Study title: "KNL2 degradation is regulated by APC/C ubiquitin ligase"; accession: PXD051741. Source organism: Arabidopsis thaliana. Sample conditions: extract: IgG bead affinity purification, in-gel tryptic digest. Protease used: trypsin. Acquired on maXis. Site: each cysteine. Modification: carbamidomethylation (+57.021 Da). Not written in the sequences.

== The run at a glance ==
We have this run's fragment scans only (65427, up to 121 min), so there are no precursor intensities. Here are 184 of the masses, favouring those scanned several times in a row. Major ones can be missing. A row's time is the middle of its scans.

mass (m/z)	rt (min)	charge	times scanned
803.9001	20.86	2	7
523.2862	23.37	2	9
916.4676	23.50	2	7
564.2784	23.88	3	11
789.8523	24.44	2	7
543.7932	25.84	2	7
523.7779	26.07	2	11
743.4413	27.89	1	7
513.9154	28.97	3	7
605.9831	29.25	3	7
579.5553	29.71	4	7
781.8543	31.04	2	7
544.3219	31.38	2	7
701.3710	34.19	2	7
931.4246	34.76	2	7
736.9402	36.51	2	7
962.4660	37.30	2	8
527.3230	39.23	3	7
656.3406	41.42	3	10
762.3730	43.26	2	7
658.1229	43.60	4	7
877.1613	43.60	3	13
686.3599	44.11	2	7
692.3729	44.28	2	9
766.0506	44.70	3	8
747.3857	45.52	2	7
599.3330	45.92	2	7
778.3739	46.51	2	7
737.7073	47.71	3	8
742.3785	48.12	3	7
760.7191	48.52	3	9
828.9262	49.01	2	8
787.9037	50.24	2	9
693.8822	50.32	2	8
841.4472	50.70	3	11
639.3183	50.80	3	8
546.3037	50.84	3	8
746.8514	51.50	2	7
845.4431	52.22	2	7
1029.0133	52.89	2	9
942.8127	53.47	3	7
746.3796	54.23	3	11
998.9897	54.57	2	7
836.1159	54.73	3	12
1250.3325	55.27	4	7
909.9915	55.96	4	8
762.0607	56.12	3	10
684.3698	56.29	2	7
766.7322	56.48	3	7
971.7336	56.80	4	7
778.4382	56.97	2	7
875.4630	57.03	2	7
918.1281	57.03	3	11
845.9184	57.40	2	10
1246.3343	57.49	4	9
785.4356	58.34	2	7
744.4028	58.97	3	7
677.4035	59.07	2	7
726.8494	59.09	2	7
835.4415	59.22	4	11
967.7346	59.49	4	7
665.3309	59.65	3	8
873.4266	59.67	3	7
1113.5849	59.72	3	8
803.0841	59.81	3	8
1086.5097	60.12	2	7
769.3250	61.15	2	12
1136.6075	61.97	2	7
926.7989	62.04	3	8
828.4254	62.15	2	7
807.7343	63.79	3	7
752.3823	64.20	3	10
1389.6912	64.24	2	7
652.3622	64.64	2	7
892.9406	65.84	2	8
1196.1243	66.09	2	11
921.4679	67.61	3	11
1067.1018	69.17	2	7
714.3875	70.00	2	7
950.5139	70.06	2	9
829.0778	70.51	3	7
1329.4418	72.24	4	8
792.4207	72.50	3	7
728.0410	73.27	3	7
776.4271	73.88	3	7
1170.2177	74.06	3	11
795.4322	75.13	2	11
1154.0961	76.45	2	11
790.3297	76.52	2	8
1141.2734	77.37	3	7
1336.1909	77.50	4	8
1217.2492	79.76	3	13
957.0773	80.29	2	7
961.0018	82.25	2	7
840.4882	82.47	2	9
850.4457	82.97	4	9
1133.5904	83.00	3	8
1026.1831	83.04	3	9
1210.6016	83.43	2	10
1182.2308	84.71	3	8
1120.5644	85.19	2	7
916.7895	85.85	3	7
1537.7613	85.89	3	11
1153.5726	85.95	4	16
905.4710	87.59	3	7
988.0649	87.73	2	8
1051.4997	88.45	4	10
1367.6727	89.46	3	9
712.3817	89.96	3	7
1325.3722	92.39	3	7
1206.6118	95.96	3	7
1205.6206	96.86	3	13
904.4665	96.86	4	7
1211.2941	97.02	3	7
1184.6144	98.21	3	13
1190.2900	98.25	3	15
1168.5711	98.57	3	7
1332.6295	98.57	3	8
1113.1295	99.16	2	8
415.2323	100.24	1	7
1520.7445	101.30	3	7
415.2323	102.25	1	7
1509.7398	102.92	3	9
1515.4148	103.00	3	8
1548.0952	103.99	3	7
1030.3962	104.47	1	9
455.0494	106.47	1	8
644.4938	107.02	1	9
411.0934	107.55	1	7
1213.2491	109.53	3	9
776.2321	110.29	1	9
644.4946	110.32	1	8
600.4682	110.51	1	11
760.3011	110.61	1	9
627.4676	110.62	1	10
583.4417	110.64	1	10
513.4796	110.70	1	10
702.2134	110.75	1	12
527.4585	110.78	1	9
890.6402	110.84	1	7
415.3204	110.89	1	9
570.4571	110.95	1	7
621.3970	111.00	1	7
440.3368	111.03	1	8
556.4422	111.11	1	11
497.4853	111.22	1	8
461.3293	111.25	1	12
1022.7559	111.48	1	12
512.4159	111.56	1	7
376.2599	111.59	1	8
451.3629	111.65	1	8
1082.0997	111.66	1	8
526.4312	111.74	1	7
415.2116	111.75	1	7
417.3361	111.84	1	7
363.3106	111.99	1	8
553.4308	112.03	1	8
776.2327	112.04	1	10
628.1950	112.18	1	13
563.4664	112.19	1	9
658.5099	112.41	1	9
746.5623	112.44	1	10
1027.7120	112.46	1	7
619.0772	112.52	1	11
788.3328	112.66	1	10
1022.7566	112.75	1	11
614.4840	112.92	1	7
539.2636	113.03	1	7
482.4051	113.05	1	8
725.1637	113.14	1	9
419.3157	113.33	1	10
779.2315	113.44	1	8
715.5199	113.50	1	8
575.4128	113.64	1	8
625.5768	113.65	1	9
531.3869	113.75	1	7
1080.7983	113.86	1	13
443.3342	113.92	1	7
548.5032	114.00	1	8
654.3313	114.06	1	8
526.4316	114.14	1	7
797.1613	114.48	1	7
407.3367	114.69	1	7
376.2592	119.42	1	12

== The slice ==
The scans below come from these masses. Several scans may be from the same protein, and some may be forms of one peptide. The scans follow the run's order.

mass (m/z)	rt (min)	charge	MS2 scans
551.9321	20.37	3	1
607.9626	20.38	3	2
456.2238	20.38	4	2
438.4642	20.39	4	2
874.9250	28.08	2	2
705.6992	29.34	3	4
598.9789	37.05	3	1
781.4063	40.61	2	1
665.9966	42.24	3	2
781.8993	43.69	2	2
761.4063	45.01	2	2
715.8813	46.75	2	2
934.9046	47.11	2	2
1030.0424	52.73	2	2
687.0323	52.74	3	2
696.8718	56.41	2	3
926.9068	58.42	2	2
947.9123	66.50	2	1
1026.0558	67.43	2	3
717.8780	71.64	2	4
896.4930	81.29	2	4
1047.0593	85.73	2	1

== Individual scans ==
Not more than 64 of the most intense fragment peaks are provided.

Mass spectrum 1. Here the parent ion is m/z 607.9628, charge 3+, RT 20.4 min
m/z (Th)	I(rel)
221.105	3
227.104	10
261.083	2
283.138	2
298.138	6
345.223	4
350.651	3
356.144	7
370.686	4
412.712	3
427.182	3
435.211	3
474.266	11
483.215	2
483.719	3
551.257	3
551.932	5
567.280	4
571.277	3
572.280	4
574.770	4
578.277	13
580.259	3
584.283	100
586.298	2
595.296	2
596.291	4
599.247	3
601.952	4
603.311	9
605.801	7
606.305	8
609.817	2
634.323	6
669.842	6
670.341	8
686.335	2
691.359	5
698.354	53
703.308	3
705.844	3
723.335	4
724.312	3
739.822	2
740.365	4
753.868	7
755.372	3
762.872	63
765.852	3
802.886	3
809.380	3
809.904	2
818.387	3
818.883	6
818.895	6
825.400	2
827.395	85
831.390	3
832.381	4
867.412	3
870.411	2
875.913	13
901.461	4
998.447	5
Assigned peaks: 584.283 [y15+++] | 827.395 [y14++] | 762.872 [y13++] | 698.354 [y12++] | 875.913 [y15++] | 474.266 [y4] | 227.104 [int. PE] | 603.311 [y5] | 670.341 [y11++ M+1] | 753.868 [y13-H2O++] | 356.144 [int. PEE] | 818.883 [y14-NH3++] | 669.842 [y11++] | 634.323 [y10++] | 298.138 [b3] | 551.932 [y14+++] | 998.447 [y8] | 601.952 [parent-H2O+++] | 740.365 [y6] | 345.223 [y3] | 723.335 [y6-NH3] | 370.686 [y6++] | 427.182 [b4] | 435.211 [y7++] | 818.387 [y14-H2O++] | 765.852 [b14-H2O++] | 867.412 [y15-NH3++] | 412.712 [b8++]
Putative IDs:
- APEEGALREEHEEAVR | firm, 99%

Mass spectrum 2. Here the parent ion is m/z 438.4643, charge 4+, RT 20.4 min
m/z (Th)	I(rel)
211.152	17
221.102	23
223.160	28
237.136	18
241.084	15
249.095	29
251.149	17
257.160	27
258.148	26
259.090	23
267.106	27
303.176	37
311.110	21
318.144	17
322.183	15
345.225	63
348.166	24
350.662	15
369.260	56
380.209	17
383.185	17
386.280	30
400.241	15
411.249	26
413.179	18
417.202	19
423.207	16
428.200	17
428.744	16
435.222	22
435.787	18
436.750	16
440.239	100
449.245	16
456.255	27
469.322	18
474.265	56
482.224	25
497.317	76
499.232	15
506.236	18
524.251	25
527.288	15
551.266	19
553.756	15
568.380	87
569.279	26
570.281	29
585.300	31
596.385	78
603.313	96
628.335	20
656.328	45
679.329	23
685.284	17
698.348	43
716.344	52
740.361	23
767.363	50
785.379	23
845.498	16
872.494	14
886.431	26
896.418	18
Relative to scan 1, this peptide measures about 71.04 Da lighter. Recurring here: that scan's y3, y4, y5, y6 and y12++.
Assigned peaks: 603.313 [y5] | 345.225 [y3] | 474.265 [y4] | 698.348 [y12++] | 585.300 [y5-H2O] | 257.160 [y2-NH3] | 456.255 [y4-H2O] | 569.279 [y9-NH3++] | 740.361 [y6] | 506.236 [b9++]
Putative IDs:
- PEEGALREEHEEAVR | good, 85%

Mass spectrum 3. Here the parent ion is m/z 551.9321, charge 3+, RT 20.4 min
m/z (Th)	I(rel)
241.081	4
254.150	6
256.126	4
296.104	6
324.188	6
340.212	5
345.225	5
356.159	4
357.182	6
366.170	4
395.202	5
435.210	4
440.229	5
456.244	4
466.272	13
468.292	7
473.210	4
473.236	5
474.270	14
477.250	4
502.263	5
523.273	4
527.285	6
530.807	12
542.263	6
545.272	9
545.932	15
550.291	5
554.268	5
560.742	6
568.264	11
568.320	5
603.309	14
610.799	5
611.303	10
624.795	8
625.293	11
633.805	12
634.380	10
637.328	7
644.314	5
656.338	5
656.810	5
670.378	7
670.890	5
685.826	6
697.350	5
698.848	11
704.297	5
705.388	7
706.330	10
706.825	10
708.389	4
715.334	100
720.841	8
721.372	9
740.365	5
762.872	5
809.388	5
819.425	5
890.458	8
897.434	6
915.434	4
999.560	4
Relative to scan 2, the neutral mass is about 97.05 Da lighter. Recurring here: that scan's y3, y4, y5 and y6.
Assigned peaks: 545.932 [parent-H2O+++] | 603.309 [y5] | 474.270 [y4] | 740.365 [y6] | 762.872 [y13++] | 656.338 [b6] | 345.225 [y3] | 241.081 [b2-H2O] | 435.210 [y7++]
Putative IDs:
- EEGALREEHEEAVR | good, 90%

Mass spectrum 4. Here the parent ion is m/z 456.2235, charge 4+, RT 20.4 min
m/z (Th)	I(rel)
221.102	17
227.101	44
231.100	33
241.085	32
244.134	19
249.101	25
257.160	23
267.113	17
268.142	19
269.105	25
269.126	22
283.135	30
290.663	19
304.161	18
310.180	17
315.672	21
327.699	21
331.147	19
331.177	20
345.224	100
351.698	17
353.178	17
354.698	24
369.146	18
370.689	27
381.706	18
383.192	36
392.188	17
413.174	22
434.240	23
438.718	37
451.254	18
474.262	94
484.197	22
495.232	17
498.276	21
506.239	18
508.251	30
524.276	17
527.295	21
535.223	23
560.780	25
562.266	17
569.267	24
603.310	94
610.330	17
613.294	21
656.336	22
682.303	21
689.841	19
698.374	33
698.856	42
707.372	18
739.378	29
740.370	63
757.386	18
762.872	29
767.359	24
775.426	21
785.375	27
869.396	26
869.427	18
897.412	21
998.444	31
The same neutral mass as scan 1, in a different charge state and at about the same time. Shared peaks include that scan's y3, y4, y5, y6, y6++, y8 and y13++.
Assigned peaks: 345.224 [y3] | 474.262 [y4] | 603.310 [y5] | 740.370 [y6] | 998.444 [y8] | 762.872 [y13++] | 370.689 [y6++] | 869.396 [y7] | 569.267 [y9-NH3++] | 257.160 [y2-NH3] | 484.197 [b5] | 689.841 [y12-NH3++]
Putative IDs:
- APEEGALREEHEEAVR | firm, 99%

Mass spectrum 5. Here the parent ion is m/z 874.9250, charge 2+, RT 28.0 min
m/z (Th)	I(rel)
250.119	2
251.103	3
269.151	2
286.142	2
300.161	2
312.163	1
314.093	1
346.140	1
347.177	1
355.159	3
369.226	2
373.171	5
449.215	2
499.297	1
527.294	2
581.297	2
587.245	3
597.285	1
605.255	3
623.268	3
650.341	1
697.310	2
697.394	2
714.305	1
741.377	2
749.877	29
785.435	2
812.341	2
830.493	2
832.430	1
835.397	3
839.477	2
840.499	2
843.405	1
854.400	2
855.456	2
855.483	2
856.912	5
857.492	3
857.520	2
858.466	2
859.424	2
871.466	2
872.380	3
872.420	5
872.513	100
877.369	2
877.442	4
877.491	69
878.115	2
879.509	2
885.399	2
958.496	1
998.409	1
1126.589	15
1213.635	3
Assigned peaks: 749.877 [y16++] | 1126.589 [y12] | 373.171 [int. PSTS] | 251.103 [b2] | 623.268 [b6] | 605.255 [b6-H2O] | 369.226 [y3] | 527.294 [y5] | 286.142 [int. PST] | 871.466 [y9] | 697.394 [y7] | 958.496 [y10]
Putative IDs:
- SYPSTSPASSSAVTGPPR | good, 90%

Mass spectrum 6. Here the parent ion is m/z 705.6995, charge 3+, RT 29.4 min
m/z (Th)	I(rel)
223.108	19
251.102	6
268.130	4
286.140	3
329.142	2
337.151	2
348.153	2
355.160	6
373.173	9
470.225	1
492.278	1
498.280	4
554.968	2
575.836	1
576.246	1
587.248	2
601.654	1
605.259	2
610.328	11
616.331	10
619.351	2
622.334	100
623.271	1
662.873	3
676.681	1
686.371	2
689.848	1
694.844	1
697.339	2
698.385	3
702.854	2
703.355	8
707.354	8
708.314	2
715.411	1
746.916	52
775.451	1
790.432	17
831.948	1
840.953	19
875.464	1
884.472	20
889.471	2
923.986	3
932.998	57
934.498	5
Against scan 5, this peptide measures about 366.24 Da heavier. The peaks in common include scan 5's b2 and b6. Shifted by that mass, divided by the ion's charge: scan 5's y16++ to 932.998 (y19++ here).
Assigned peaks: 622.334 [y19+++] | 932.998 [y19++] | 746.916 [y15++] | 884.472 [y18++] | 223.108 [a2] | 840.953 [y17++] | 790.432 [y16++] | 373.173 [int. PSTS] | 251.102 [b2] | 268.130 [int. PST-H2O] | 662.873 [y13++] | 923.986 [y19-H2O++] | 286.140 [int. PST] | 698.385 [y14++] | 619.351 [y12++] | 605.259 [b6-H2O] | 348.153 [b3] | 875.464 [y18-H2O++] | 831.948 [y17-H2O++] | 575.836 [y11++] | 623.271 [b6] | 470.225 [int. PSTSP] | 775.451 [y7-NH3]
Putative IDs:
- SYPSTSPASSSAVTGPPRPIR | good, 90%

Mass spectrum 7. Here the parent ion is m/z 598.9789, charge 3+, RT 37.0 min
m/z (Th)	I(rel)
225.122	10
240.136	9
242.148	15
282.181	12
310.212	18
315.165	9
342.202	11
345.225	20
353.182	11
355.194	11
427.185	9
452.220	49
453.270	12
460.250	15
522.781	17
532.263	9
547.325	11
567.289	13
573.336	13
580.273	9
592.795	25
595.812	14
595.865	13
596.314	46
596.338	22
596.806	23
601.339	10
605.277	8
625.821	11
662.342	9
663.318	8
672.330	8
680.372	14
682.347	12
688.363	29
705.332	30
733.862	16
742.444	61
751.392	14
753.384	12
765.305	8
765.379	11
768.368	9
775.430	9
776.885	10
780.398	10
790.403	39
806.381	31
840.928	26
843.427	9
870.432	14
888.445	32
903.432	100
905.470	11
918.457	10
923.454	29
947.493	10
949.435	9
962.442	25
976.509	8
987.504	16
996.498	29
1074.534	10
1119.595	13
Assigned peaks: 790.403 [y14++] | 840.928 [y15++] | 310.212 [b3-H2O] | 733.862 [y13++] | 1119.595 [y10] | 547.325 [y5] | 625.821 [y11++] | 662.342 [y6] | 775.430 [y7]
Putative IDs:
- LTLSEMTDKLDSANKK isolated at M+1 | good, 90%

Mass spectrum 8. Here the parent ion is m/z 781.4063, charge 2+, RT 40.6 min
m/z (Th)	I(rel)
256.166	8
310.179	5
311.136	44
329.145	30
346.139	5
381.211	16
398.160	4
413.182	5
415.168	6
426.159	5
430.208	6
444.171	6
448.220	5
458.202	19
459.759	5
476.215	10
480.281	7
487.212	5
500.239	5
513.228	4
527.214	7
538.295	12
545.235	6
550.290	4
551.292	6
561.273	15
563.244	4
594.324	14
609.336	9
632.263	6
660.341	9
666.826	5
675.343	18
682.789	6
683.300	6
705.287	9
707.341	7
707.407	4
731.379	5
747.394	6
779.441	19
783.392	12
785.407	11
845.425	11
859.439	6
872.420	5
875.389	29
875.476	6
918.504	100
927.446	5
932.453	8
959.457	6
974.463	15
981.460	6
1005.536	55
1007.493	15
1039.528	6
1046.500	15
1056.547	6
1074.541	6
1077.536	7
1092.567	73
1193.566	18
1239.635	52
Assigned peaks: 1193.566 [y12] | 561.273 [y6] | 1046.500 [y11] | 845.425 [y9] | 660.341 [y7] | 256.166 [b3] | 932.453 [y10] | 731.379 [y8]
Putative IDs:
- ALAIFNSNAVGNGSAR | good, 90%

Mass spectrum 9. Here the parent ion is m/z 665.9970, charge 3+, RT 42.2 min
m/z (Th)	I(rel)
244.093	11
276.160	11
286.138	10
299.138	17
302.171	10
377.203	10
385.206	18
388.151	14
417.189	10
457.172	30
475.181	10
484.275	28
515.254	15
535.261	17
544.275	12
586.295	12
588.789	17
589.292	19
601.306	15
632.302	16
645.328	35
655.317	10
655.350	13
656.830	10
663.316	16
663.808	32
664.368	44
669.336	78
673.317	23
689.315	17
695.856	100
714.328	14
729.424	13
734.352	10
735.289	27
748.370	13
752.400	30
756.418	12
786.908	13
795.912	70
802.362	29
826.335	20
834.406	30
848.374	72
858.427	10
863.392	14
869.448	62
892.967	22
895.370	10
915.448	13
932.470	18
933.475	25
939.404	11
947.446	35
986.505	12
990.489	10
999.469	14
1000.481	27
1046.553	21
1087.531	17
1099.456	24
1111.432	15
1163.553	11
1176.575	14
Assigned peaks: 695.856 [y12++] | 795.912 [y14++] | 869.448 [y15++] | 645.328 [y11++] | 752.400 [y13++] | 589.292 [y10++ M+1] | 588.789 [y10++] | 689.315 [b6-H2O] | 1087.531 [y9-H2O] | 1176.575 [y10] | 388.151 [b3-H2O] | 863.392 [y7] | 786.908 [y14-H2O++] | 748.370 [y6] | 276.160 [y2] | 302.171 [int. SIT] | 475.181 [b4-H2O] | 377.203 [y3]
Putative IDs:
- EEFSITLANKDEEITEK | firm, 99%

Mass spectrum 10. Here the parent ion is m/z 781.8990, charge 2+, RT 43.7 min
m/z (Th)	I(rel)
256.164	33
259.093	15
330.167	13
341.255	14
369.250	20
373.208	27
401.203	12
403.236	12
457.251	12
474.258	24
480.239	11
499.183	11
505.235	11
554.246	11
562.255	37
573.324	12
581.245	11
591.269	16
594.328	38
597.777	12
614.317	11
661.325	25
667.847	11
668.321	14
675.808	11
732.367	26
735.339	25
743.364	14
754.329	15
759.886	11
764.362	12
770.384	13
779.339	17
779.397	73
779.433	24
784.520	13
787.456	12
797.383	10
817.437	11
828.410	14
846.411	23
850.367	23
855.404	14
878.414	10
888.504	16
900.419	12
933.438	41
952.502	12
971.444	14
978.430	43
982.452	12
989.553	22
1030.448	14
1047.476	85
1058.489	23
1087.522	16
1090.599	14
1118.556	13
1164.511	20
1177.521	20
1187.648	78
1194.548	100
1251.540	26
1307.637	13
Compared with scan 8, this peptide measures about 0.99 Da heavier. Recurring here: scan 8's b3. Shifted by that mass: that scan's y6 to 562.255, y7 to 661.325, y8 to 732.367, y9 to 846.411, y10 to 933.438.
Assigned peaks: 1194.548 [y12] | 1047.476 [y11] | 933.438 [y10] | 562.255 [y6] | 256.164 [b3] | 732.367 [y8] | 661.325 [y7] | 846.411 [y9] | 369.250 [b4] | 1177.521 [y12-NH3] | 1030.448 [y11-NH3] | 341.255 [a4] | 1307.637 [y13] | 597.777 [y12++] | 505.235 [y5]
Putative IDs:
- ALAIFNSNAVGN(deam)GSAR | good, 90%

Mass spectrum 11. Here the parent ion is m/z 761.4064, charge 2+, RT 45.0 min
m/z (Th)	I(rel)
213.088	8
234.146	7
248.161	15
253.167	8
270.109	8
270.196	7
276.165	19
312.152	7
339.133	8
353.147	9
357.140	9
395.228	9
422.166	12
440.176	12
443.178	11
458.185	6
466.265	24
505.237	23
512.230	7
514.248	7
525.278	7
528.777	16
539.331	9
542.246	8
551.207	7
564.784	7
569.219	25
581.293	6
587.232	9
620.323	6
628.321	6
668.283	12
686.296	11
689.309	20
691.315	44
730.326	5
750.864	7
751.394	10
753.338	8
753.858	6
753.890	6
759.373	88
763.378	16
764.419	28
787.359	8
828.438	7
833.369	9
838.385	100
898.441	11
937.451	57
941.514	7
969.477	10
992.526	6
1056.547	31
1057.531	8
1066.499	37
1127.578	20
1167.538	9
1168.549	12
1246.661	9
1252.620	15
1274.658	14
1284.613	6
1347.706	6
Assigned peaks: 1056.547 [b10] | 466.265 [y4] | 1127.578 [b11] | 528.777 [b10++] | 248.161 [y2] | 1252.620 [y12] | 1274.658 [b12] | 751.394 [y7] | 395.228 [y3] | 1246.661 [a12] | 253.167 [b2-NH3] | 270.196 [b2] | 828.438 [b8] | 941.514 [b9] | 581.293 [y5]
Putative IDs:
- LRPEFGAGLDAFTK | firm, 99%

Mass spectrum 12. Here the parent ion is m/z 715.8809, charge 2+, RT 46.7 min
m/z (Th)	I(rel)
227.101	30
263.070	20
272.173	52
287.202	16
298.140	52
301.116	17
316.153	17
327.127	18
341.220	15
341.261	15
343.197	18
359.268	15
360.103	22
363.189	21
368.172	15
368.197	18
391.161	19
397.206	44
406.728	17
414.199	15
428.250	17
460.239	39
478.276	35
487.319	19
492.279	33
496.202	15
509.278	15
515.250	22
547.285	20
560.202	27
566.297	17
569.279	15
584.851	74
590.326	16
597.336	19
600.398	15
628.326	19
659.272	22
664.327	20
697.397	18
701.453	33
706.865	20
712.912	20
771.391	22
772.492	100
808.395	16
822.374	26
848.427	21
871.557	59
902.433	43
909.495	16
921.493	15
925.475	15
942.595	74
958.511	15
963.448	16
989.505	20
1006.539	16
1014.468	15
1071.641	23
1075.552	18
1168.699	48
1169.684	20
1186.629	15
Assigned peaks: 772.492 [y7] | 584.851 [y11++] | 942.595 [y9] | 871.557 [y8] | 298.140 [int. PEA] | 1168.699 [y11] | 397.206 [int. PEAV] | 701.453 [y6] | 560.202 [b5] | 1071.641 [y10] | 659.272 [b6] | 706.865 [parent-H2O++] | 263.070 [b2] | 487.319 [y4] | 343.197 [int. TLQ] | 600.398 [y5] | 359.268 [y3] | 496.202 [b5-CH4SO] | 341.220 [int. QLV]
Putative IDs:
- M(ox)DPEAVATLQLVK | firm, 99%

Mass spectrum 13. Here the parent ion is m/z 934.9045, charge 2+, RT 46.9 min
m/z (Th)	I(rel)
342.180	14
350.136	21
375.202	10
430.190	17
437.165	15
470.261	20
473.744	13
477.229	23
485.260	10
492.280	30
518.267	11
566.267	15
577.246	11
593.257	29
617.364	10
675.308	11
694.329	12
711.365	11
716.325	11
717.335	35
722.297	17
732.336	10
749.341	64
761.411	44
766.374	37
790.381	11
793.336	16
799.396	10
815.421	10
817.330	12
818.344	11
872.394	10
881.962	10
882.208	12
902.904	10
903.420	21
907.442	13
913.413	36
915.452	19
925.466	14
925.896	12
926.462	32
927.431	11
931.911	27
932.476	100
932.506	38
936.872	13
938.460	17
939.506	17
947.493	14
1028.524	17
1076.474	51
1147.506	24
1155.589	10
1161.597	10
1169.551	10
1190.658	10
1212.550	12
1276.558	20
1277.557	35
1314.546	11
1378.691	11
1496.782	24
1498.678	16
Assigned peaks: 749.341 [y7-NH3] | 1076.474 [y9] | 766.374 [y7] | 913.413 [y8] | 593.257 [b6] | 1147.506 [y10] | 477.229 [y4] | 350.136 [b3] | 1276.558 [y11] | 722.297 [b7] | 793.336 [b8] | 437.165 [b4] | 925.896 [parent-H2O++] | 1212.550 [y11-CH4SO] | 902.904 [parent-CH4SO++]
Putative IDs:
- AYDSGVEAYM(ox)AAFDQSK | firm, 99%

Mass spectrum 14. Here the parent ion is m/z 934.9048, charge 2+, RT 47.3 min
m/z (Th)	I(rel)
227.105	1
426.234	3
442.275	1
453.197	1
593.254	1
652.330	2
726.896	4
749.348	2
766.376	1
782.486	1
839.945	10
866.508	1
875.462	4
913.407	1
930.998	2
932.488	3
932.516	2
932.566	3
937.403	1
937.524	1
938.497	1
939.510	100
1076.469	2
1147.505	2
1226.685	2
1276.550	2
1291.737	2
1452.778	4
Same precursor as scan 13 and at about the same time. The peaks in common include that scan's b6, y7, y8, y9, y10 and y11.
Assigned peaks: 1276.550 [y11] | 1076.469 [y9] | 1147.505 [y10] | 749.348 [y7-NH3] | 593.254 [b6] | 766.376 [y7] | 913.407 [y8]
Putative IDs:
- AYDSGVEAYM(ox)AAFDQSK | good, 90%

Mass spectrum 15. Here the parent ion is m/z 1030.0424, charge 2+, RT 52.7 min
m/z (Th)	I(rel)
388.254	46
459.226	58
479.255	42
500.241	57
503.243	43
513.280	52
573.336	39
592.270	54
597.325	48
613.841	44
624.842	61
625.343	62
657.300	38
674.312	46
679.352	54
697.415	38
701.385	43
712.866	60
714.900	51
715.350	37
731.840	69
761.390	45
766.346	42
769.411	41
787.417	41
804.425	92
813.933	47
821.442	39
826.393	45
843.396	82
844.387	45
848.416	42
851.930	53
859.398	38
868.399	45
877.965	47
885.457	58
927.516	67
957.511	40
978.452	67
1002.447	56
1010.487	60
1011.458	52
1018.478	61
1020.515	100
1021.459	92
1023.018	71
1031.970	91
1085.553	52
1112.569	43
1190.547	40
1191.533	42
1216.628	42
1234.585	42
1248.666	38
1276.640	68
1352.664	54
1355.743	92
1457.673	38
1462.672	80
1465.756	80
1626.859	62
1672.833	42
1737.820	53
Assigned peaks: 1355.743 [b12] | 712.866 [b13-H2O++] | 1085.553 [y12] | 388.254 [y4] | 761.390 [y9] | 957.511 [b8-NH3]
Putative IDs:
- DYLEIALRPVQGSGGDIGAK | tentative, 60%
Looks chimeric with: TAGYQALVQFTDAETATAAK [z=2] - 592.270 [b6] | 804.425 [b8] | 1352.664 [y13] | 1465.756 [y14]

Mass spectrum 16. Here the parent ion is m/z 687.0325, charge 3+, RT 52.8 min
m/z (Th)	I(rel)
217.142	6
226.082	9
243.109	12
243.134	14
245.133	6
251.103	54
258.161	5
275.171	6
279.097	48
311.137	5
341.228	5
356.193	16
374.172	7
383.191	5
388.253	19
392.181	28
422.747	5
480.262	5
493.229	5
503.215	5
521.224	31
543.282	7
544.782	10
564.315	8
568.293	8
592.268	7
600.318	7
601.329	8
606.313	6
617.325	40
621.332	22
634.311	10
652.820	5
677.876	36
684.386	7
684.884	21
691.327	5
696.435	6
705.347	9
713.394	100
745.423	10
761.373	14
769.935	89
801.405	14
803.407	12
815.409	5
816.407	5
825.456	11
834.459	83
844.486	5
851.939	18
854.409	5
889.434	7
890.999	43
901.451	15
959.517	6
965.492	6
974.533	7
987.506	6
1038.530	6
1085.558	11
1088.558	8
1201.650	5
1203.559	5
Assigned peaks: 713.394 [y15++] | 769.935 [y16++] | 834.459 [y17++] | 251.103 [a2] | 279.097 [b2] | 890.999 [y18++] | 617.325 [y7] | 677.876 [y14++] | 521.224 [b4] | 392.181 [b3] | 621.332 [y13++] | 388.253 [y4] | 761.373 [y9] | 243.134 [int. LE] | 825.456 [y17-H2O++] | 1085.558 [y12] | 634.311 [b5] | 705.347 [b6] | 543.282 [y12++] | 889.434 [y10] | 974.533 [b8] | 374.172 [b3-H2O] | 275.171 [y3] | 606.313 [a5] | 503.215 [b4-H2O] | 341.228 [int. ALR] | 493.229 [a4]
Putative IDs:
- DYLEIALRPVQGSGGDIGAK | firm, 99%

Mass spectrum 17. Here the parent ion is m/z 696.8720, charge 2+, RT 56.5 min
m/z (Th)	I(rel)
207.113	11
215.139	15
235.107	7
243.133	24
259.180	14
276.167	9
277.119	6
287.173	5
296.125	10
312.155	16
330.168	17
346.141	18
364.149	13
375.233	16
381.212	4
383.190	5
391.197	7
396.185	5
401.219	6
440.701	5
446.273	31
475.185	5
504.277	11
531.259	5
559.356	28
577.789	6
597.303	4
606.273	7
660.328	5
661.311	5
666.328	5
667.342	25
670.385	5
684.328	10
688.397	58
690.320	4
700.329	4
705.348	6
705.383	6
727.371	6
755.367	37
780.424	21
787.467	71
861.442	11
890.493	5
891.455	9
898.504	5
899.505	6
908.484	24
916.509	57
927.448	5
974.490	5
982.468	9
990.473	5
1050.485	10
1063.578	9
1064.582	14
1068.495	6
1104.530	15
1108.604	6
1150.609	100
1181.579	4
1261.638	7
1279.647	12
Assigned peaks: 1150.609 [y10] | 787.467 [y7] | 688.397 [y6] | 916.509 [y8] | 446.273 [y4] | 559.356 [y5] | 243.133 [b2] | 346.141 [int. ESF-H2O] | 330.168 [b3] | 375.233 [y3] | 312.155 [b3-H2O] | 215.139 [a2] | 364.149 [int. ESF] | 1279.647 [y11] | 207.113 [int. SF-CO] | 1063.578 [y9] | 606.273 [b5] | 235.107 [int. SF] | 1261.638 [y11-H2O] | 705.348 [b6] | 277.119 [int. FE] | 670.385 [y6-H2O] | 898.504 [y8-H2O]
Putative IDs:
- LESFEVELASLR | firm, 99%
Looks chimeric with: DRPDLSAPESLQLYLDTR [z=3] - 276.167 [y2] | 504.277 [y4] | 597.303 [b5] | 667.342 [y5] | 684.328 [b6] | 755.367 [b7] | 780.424 [y6] | 908.484 [y7] | 1068.495 [b10] | 1108.604 [y9] | 1181.579 [b11]

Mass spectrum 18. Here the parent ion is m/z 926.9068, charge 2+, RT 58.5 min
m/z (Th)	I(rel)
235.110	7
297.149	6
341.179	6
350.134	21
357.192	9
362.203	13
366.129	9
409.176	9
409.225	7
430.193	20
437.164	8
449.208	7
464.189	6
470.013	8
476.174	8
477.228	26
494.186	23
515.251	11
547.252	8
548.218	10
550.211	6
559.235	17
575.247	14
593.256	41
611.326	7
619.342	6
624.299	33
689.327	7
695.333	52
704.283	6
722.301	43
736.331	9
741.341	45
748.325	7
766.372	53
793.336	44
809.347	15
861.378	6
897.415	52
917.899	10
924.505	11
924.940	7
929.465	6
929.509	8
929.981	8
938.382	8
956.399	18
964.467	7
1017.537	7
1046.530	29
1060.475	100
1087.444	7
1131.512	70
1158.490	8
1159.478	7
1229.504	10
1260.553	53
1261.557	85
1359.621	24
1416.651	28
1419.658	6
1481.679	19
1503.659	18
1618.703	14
Relative to scan 13, the neutral mass is about 16.00 Da lighter. Recurring here: that scan's b3, b4, b6, b7, b8, y4 and y7. Moved by the same mass: that scan's y8 to 897.415, y9 to 1060.475, y10 to 1131.512, y11 to 1260.553.
Assigned peaks: 1060.475 [y9] | 1131.512 [y10] | 766.372 [y7] | 1260.553 [y11] | 695.333 [y6] | 897.415 [y8] | 793.336 [b8] | 722.301 [b7] | 593.256 [b6] | 624.299 [y5] | 1416.651 [y13] | 477.228 [y4] | 1359.621 [y12] | 494.186 [b5] | 350.134 [b3] | 1503.659 [y14] | 956.399 [b9] | 575.247 [b6-H2O] | 1618.703 [y15] | 362.203 [y3] | 917.899 [parent-H2O++] | 1229.504 [b12] | 366.129 [int. YDS] | 476.174 [b5-H2O] | 1158.490 [b11] | 938.382 [b9-H2O] | 437.164 [b4] | 449.208 [y8++] | 1087.444 [b10] | 235.110 [b2] | 704.283 [b7-H2O]
Putative IDs:
- AYDSGVEAYMAAFDQSK | firm, 99%

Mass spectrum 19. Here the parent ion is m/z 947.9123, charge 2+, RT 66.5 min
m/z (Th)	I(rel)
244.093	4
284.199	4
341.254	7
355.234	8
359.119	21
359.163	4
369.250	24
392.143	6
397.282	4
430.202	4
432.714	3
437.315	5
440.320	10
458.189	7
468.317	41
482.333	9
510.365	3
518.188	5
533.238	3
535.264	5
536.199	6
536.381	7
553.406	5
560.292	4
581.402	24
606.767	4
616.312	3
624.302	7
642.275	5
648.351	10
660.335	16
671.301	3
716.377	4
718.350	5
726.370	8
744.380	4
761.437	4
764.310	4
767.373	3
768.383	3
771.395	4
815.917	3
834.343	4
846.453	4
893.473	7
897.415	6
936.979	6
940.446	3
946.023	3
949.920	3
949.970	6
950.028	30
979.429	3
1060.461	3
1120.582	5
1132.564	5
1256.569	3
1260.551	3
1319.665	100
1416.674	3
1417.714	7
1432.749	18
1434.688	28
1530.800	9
Assigned peaks: 624.302 [y5] | 536.199 [b5] | 897.415 [y8] | 392.143 [b3] | 518.188 [b5-H2O] | 764.310 [b7] | 1260.551 [y11] | 671.301 [y12-H2O++] | 1416.674 [y13] | 1060.461 [y9]
Putative IDs:
- (ac)-AYDSGVEAYMAAFDQSK | tentative, 40%

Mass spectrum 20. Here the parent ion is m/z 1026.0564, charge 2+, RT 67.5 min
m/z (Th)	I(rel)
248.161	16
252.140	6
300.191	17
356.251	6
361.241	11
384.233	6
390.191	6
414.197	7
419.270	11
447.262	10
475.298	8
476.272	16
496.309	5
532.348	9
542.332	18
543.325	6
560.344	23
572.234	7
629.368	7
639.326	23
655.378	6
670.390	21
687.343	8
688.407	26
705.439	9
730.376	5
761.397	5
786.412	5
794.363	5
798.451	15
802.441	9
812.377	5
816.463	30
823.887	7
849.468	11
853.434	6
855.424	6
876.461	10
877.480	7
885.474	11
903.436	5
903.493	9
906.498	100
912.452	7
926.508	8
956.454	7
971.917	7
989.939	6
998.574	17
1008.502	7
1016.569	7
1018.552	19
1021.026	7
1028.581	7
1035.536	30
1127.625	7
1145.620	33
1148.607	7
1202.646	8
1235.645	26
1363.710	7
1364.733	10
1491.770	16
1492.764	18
Assigned peaks: 906.498 [y8] | 1145.620 [b10] | 1035.536 [y9] | 816.463 [b7] | 1235.645 [y11] | 688.407 [b6] | 639.326 [y5] | 560.344 [b5] | 670.390 [b6-H2O] | 542.332 [b5-H2O] | 1492.764 [y13 M+1] | 300.191 [b3] | 998.574 [b9-H2O] | 476.272 [y4] | 248.161 [y2] | 1491.770 [y13] | 798.451 [b7-H2O] | 849.468 [y7] | 885.474 [b8-H2O] | 361.241 [y3] | 447.262 [b4] | 876.461 [y15++] | 903.493 [b8] | 532.348 [a5] | 1202.646 [b11] | 1016.569 [b9] | 1363.710 [y12] | 1127.625 [b10-H2O] | 1148.607 [y10]
Putative IDs:
- LSVFLQQSLEGPIYDLTK | firm, 98%

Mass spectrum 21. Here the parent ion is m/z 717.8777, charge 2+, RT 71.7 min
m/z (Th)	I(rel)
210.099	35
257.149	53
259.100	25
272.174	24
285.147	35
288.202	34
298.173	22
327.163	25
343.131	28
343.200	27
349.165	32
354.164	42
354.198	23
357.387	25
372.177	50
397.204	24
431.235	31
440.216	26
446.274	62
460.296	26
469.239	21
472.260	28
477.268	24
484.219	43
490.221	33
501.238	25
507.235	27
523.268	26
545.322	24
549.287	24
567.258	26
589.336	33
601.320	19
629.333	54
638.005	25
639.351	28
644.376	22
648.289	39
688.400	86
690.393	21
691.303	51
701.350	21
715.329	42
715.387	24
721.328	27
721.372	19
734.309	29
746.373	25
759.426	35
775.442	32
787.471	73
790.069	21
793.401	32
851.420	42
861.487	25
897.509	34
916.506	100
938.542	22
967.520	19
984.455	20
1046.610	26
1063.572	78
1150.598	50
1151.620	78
Relative to scan 17, the neutral mass is about 42.01 Da heavier. The peaks in common include that scan's y4, y6, y7, y8, y9 and y10. Shifted by that mass: scan 17's b2 to 285.147, b3 to 372.177, b5 to 648.289.
Assigned peaks: 916.506 [y8] | 688.400 [y6] | 1063.572 [y9] | 787.471 [y7] | 446.274 [y4] | 257.149 [a2] | 1150.598 [y10] | 372.177 [b3] | 354.164 [b3-H2O] | 648.289 [b5] | 285.147 [b2] | 288.202 [y2] | 501.238 [b4-H2O]
Putative IDs:
- (ac)-LESFEVELASLR | good, 90%

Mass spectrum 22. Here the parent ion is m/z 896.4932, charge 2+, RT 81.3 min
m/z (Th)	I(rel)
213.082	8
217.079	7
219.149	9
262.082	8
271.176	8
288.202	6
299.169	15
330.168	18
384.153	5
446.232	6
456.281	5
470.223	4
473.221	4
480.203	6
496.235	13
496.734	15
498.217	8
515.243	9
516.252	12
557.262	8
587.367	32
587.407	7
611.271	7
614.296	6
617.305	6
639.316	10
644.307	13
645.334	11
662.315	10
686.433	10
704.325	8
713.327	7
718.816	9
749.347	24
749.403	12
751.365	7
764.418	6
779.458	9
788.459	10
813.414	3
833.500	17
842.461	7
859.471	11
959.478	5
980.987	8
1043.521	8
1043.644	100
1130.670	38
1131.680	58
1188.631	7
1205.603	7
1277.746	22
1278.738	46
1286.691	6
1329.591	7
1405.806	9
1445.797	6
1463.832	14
Assigned peaks: 1043.644 [y8] | 1130.670 [y9] | 587.367 [y4] | 749.347 [b7] | 1277.746 [y10] | 330.168 [b3] | 833.500 [y6] | 299.169 [int. LGQ] | 644.307 [b6-H2O] | 788.459 [y13++] | 662.315 [b6] | 686.433 [y5] | 1405.806 [y11] | 515.243 [b5] | 779.458 [y13-H2O++] | 271.176 [y2-NH3] | 498.217 [b5-NH3] | 1205.603 [b11] | 217.079 [b2] | 1445.797 [y12-NH3] | 288.202 [y2] | 959.478 [b9]
Putative IDs:
- SELGQFSPIFVWLLR | firm, 99%

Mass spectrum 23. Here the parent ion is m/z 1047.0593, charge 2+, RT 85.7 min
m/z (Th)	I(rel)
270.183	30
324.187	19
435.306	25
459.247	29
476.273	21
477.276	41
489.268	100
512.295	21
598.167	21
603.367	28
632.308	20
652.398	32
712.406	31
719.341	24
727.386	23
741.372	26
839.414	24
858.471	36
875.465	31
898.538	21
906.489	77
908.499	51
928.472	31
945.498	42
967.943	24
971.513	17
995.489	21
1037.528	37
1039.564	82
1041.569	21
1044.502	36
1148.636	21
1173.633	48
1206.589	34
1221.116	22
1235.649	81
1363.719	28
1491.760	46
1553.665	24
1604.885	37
Assigned peaks: 489.268 [b4] | 1235.649 [y11] | 906.489 [y8] | 1491.760 [y13] | 945.498 [b8] | 1604.885 [y14] | 858.471 [b7] | 928.472 [b8-NH3] | 712.406 [b6-H2O] | 459.247 [y4-NH3] | 1363.719 [y12] | 1148.636 [y10] | 476.273 [y4] | 1041.569 [b9-NH3] | 324.187 [b3-H2O]
Putative IDs:
- (ac)-LSVFLQQSLEGPIYDLTK | speculative, 35%

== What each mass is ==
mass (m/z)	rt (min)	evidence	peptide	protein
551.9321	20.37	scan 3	EEGALREEHEEAVR	GBPL3
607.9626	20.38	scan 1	APEEGALREEHEEAVR	GBPL3
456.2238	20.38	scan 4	APEEGALREEHEEAVR	GBPL3
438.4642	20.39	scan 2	PEEGALREEHEEAVR	GBPL3
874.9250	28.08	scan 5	SYPSTSPASSSAVTGPPR	GBPL3
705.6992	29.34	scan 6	SYPSTSPASSSAVTGPPRPIR	GBPL3
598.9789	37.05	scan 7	LTLSEMTDKLDSANKK isolated at M+1	GBPL3
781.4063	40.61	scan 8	ALAIFNSNAVGNGSAR	GBPL3
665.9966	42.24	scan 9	EEFSITLANKDEEITEK	GBPL3
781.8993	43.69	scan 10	ALAIFNSNAVGN(deam)GSAR	GBPL3
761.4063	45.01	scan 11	LRPEFGAGLDAFTK	GBPL3
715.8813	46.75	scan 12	M(ox)DPEAVATLQLVK	GBPL3
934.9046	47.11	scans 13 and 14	AYDSGVEAYM(ox)AAFDQSK	GBPL3
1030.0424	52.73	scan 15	DYLEIALRPVQGSGGDIGAK (uncertain)	GBPL3, if the peptide is right
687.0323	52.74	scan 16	DYLEIALRPVQGSGGDIGAK	GBPL3
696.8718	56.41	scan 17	LESFEVELASLR	GBPL3
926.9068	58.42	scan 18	AYDSGVEAYMAAFDQSK	GBPL3
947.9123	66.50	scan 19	(ac)-AYDSGVEAYMAAFDQSK (only a guess)	GBPL3, if the peptide is right
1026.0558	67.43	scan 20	LSVFLQQSLEGPIYDLTK	GBPL3
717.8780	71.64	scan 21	(ac)-LESFEVELASLR	GBPL3
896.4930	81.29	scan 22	SELGQFSPIFVWLLR	GBPL3
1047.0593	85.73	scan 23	(ac)-LSVFLQQSLEGPIYDLTK (only a guess)	GBPL3, if the peptide is right

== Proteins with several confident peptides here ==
- Scans 1, 2, 3, 4, 5, 6, 7, 8, 9, 10, 11, 12, 13, 14, 16, 17, 18, 20, 21 and 22: 15 peptides of Guanylate-binding family protein (GBPL3, F4KG14). These scans cover residues 23-43, 55-67, 199-213, 230-249, 289-302, 357-389, 391-406, 485-502, 687-703 and 728-755 of its 1082 residues. Scans 15, 19 and 23 may belong here too.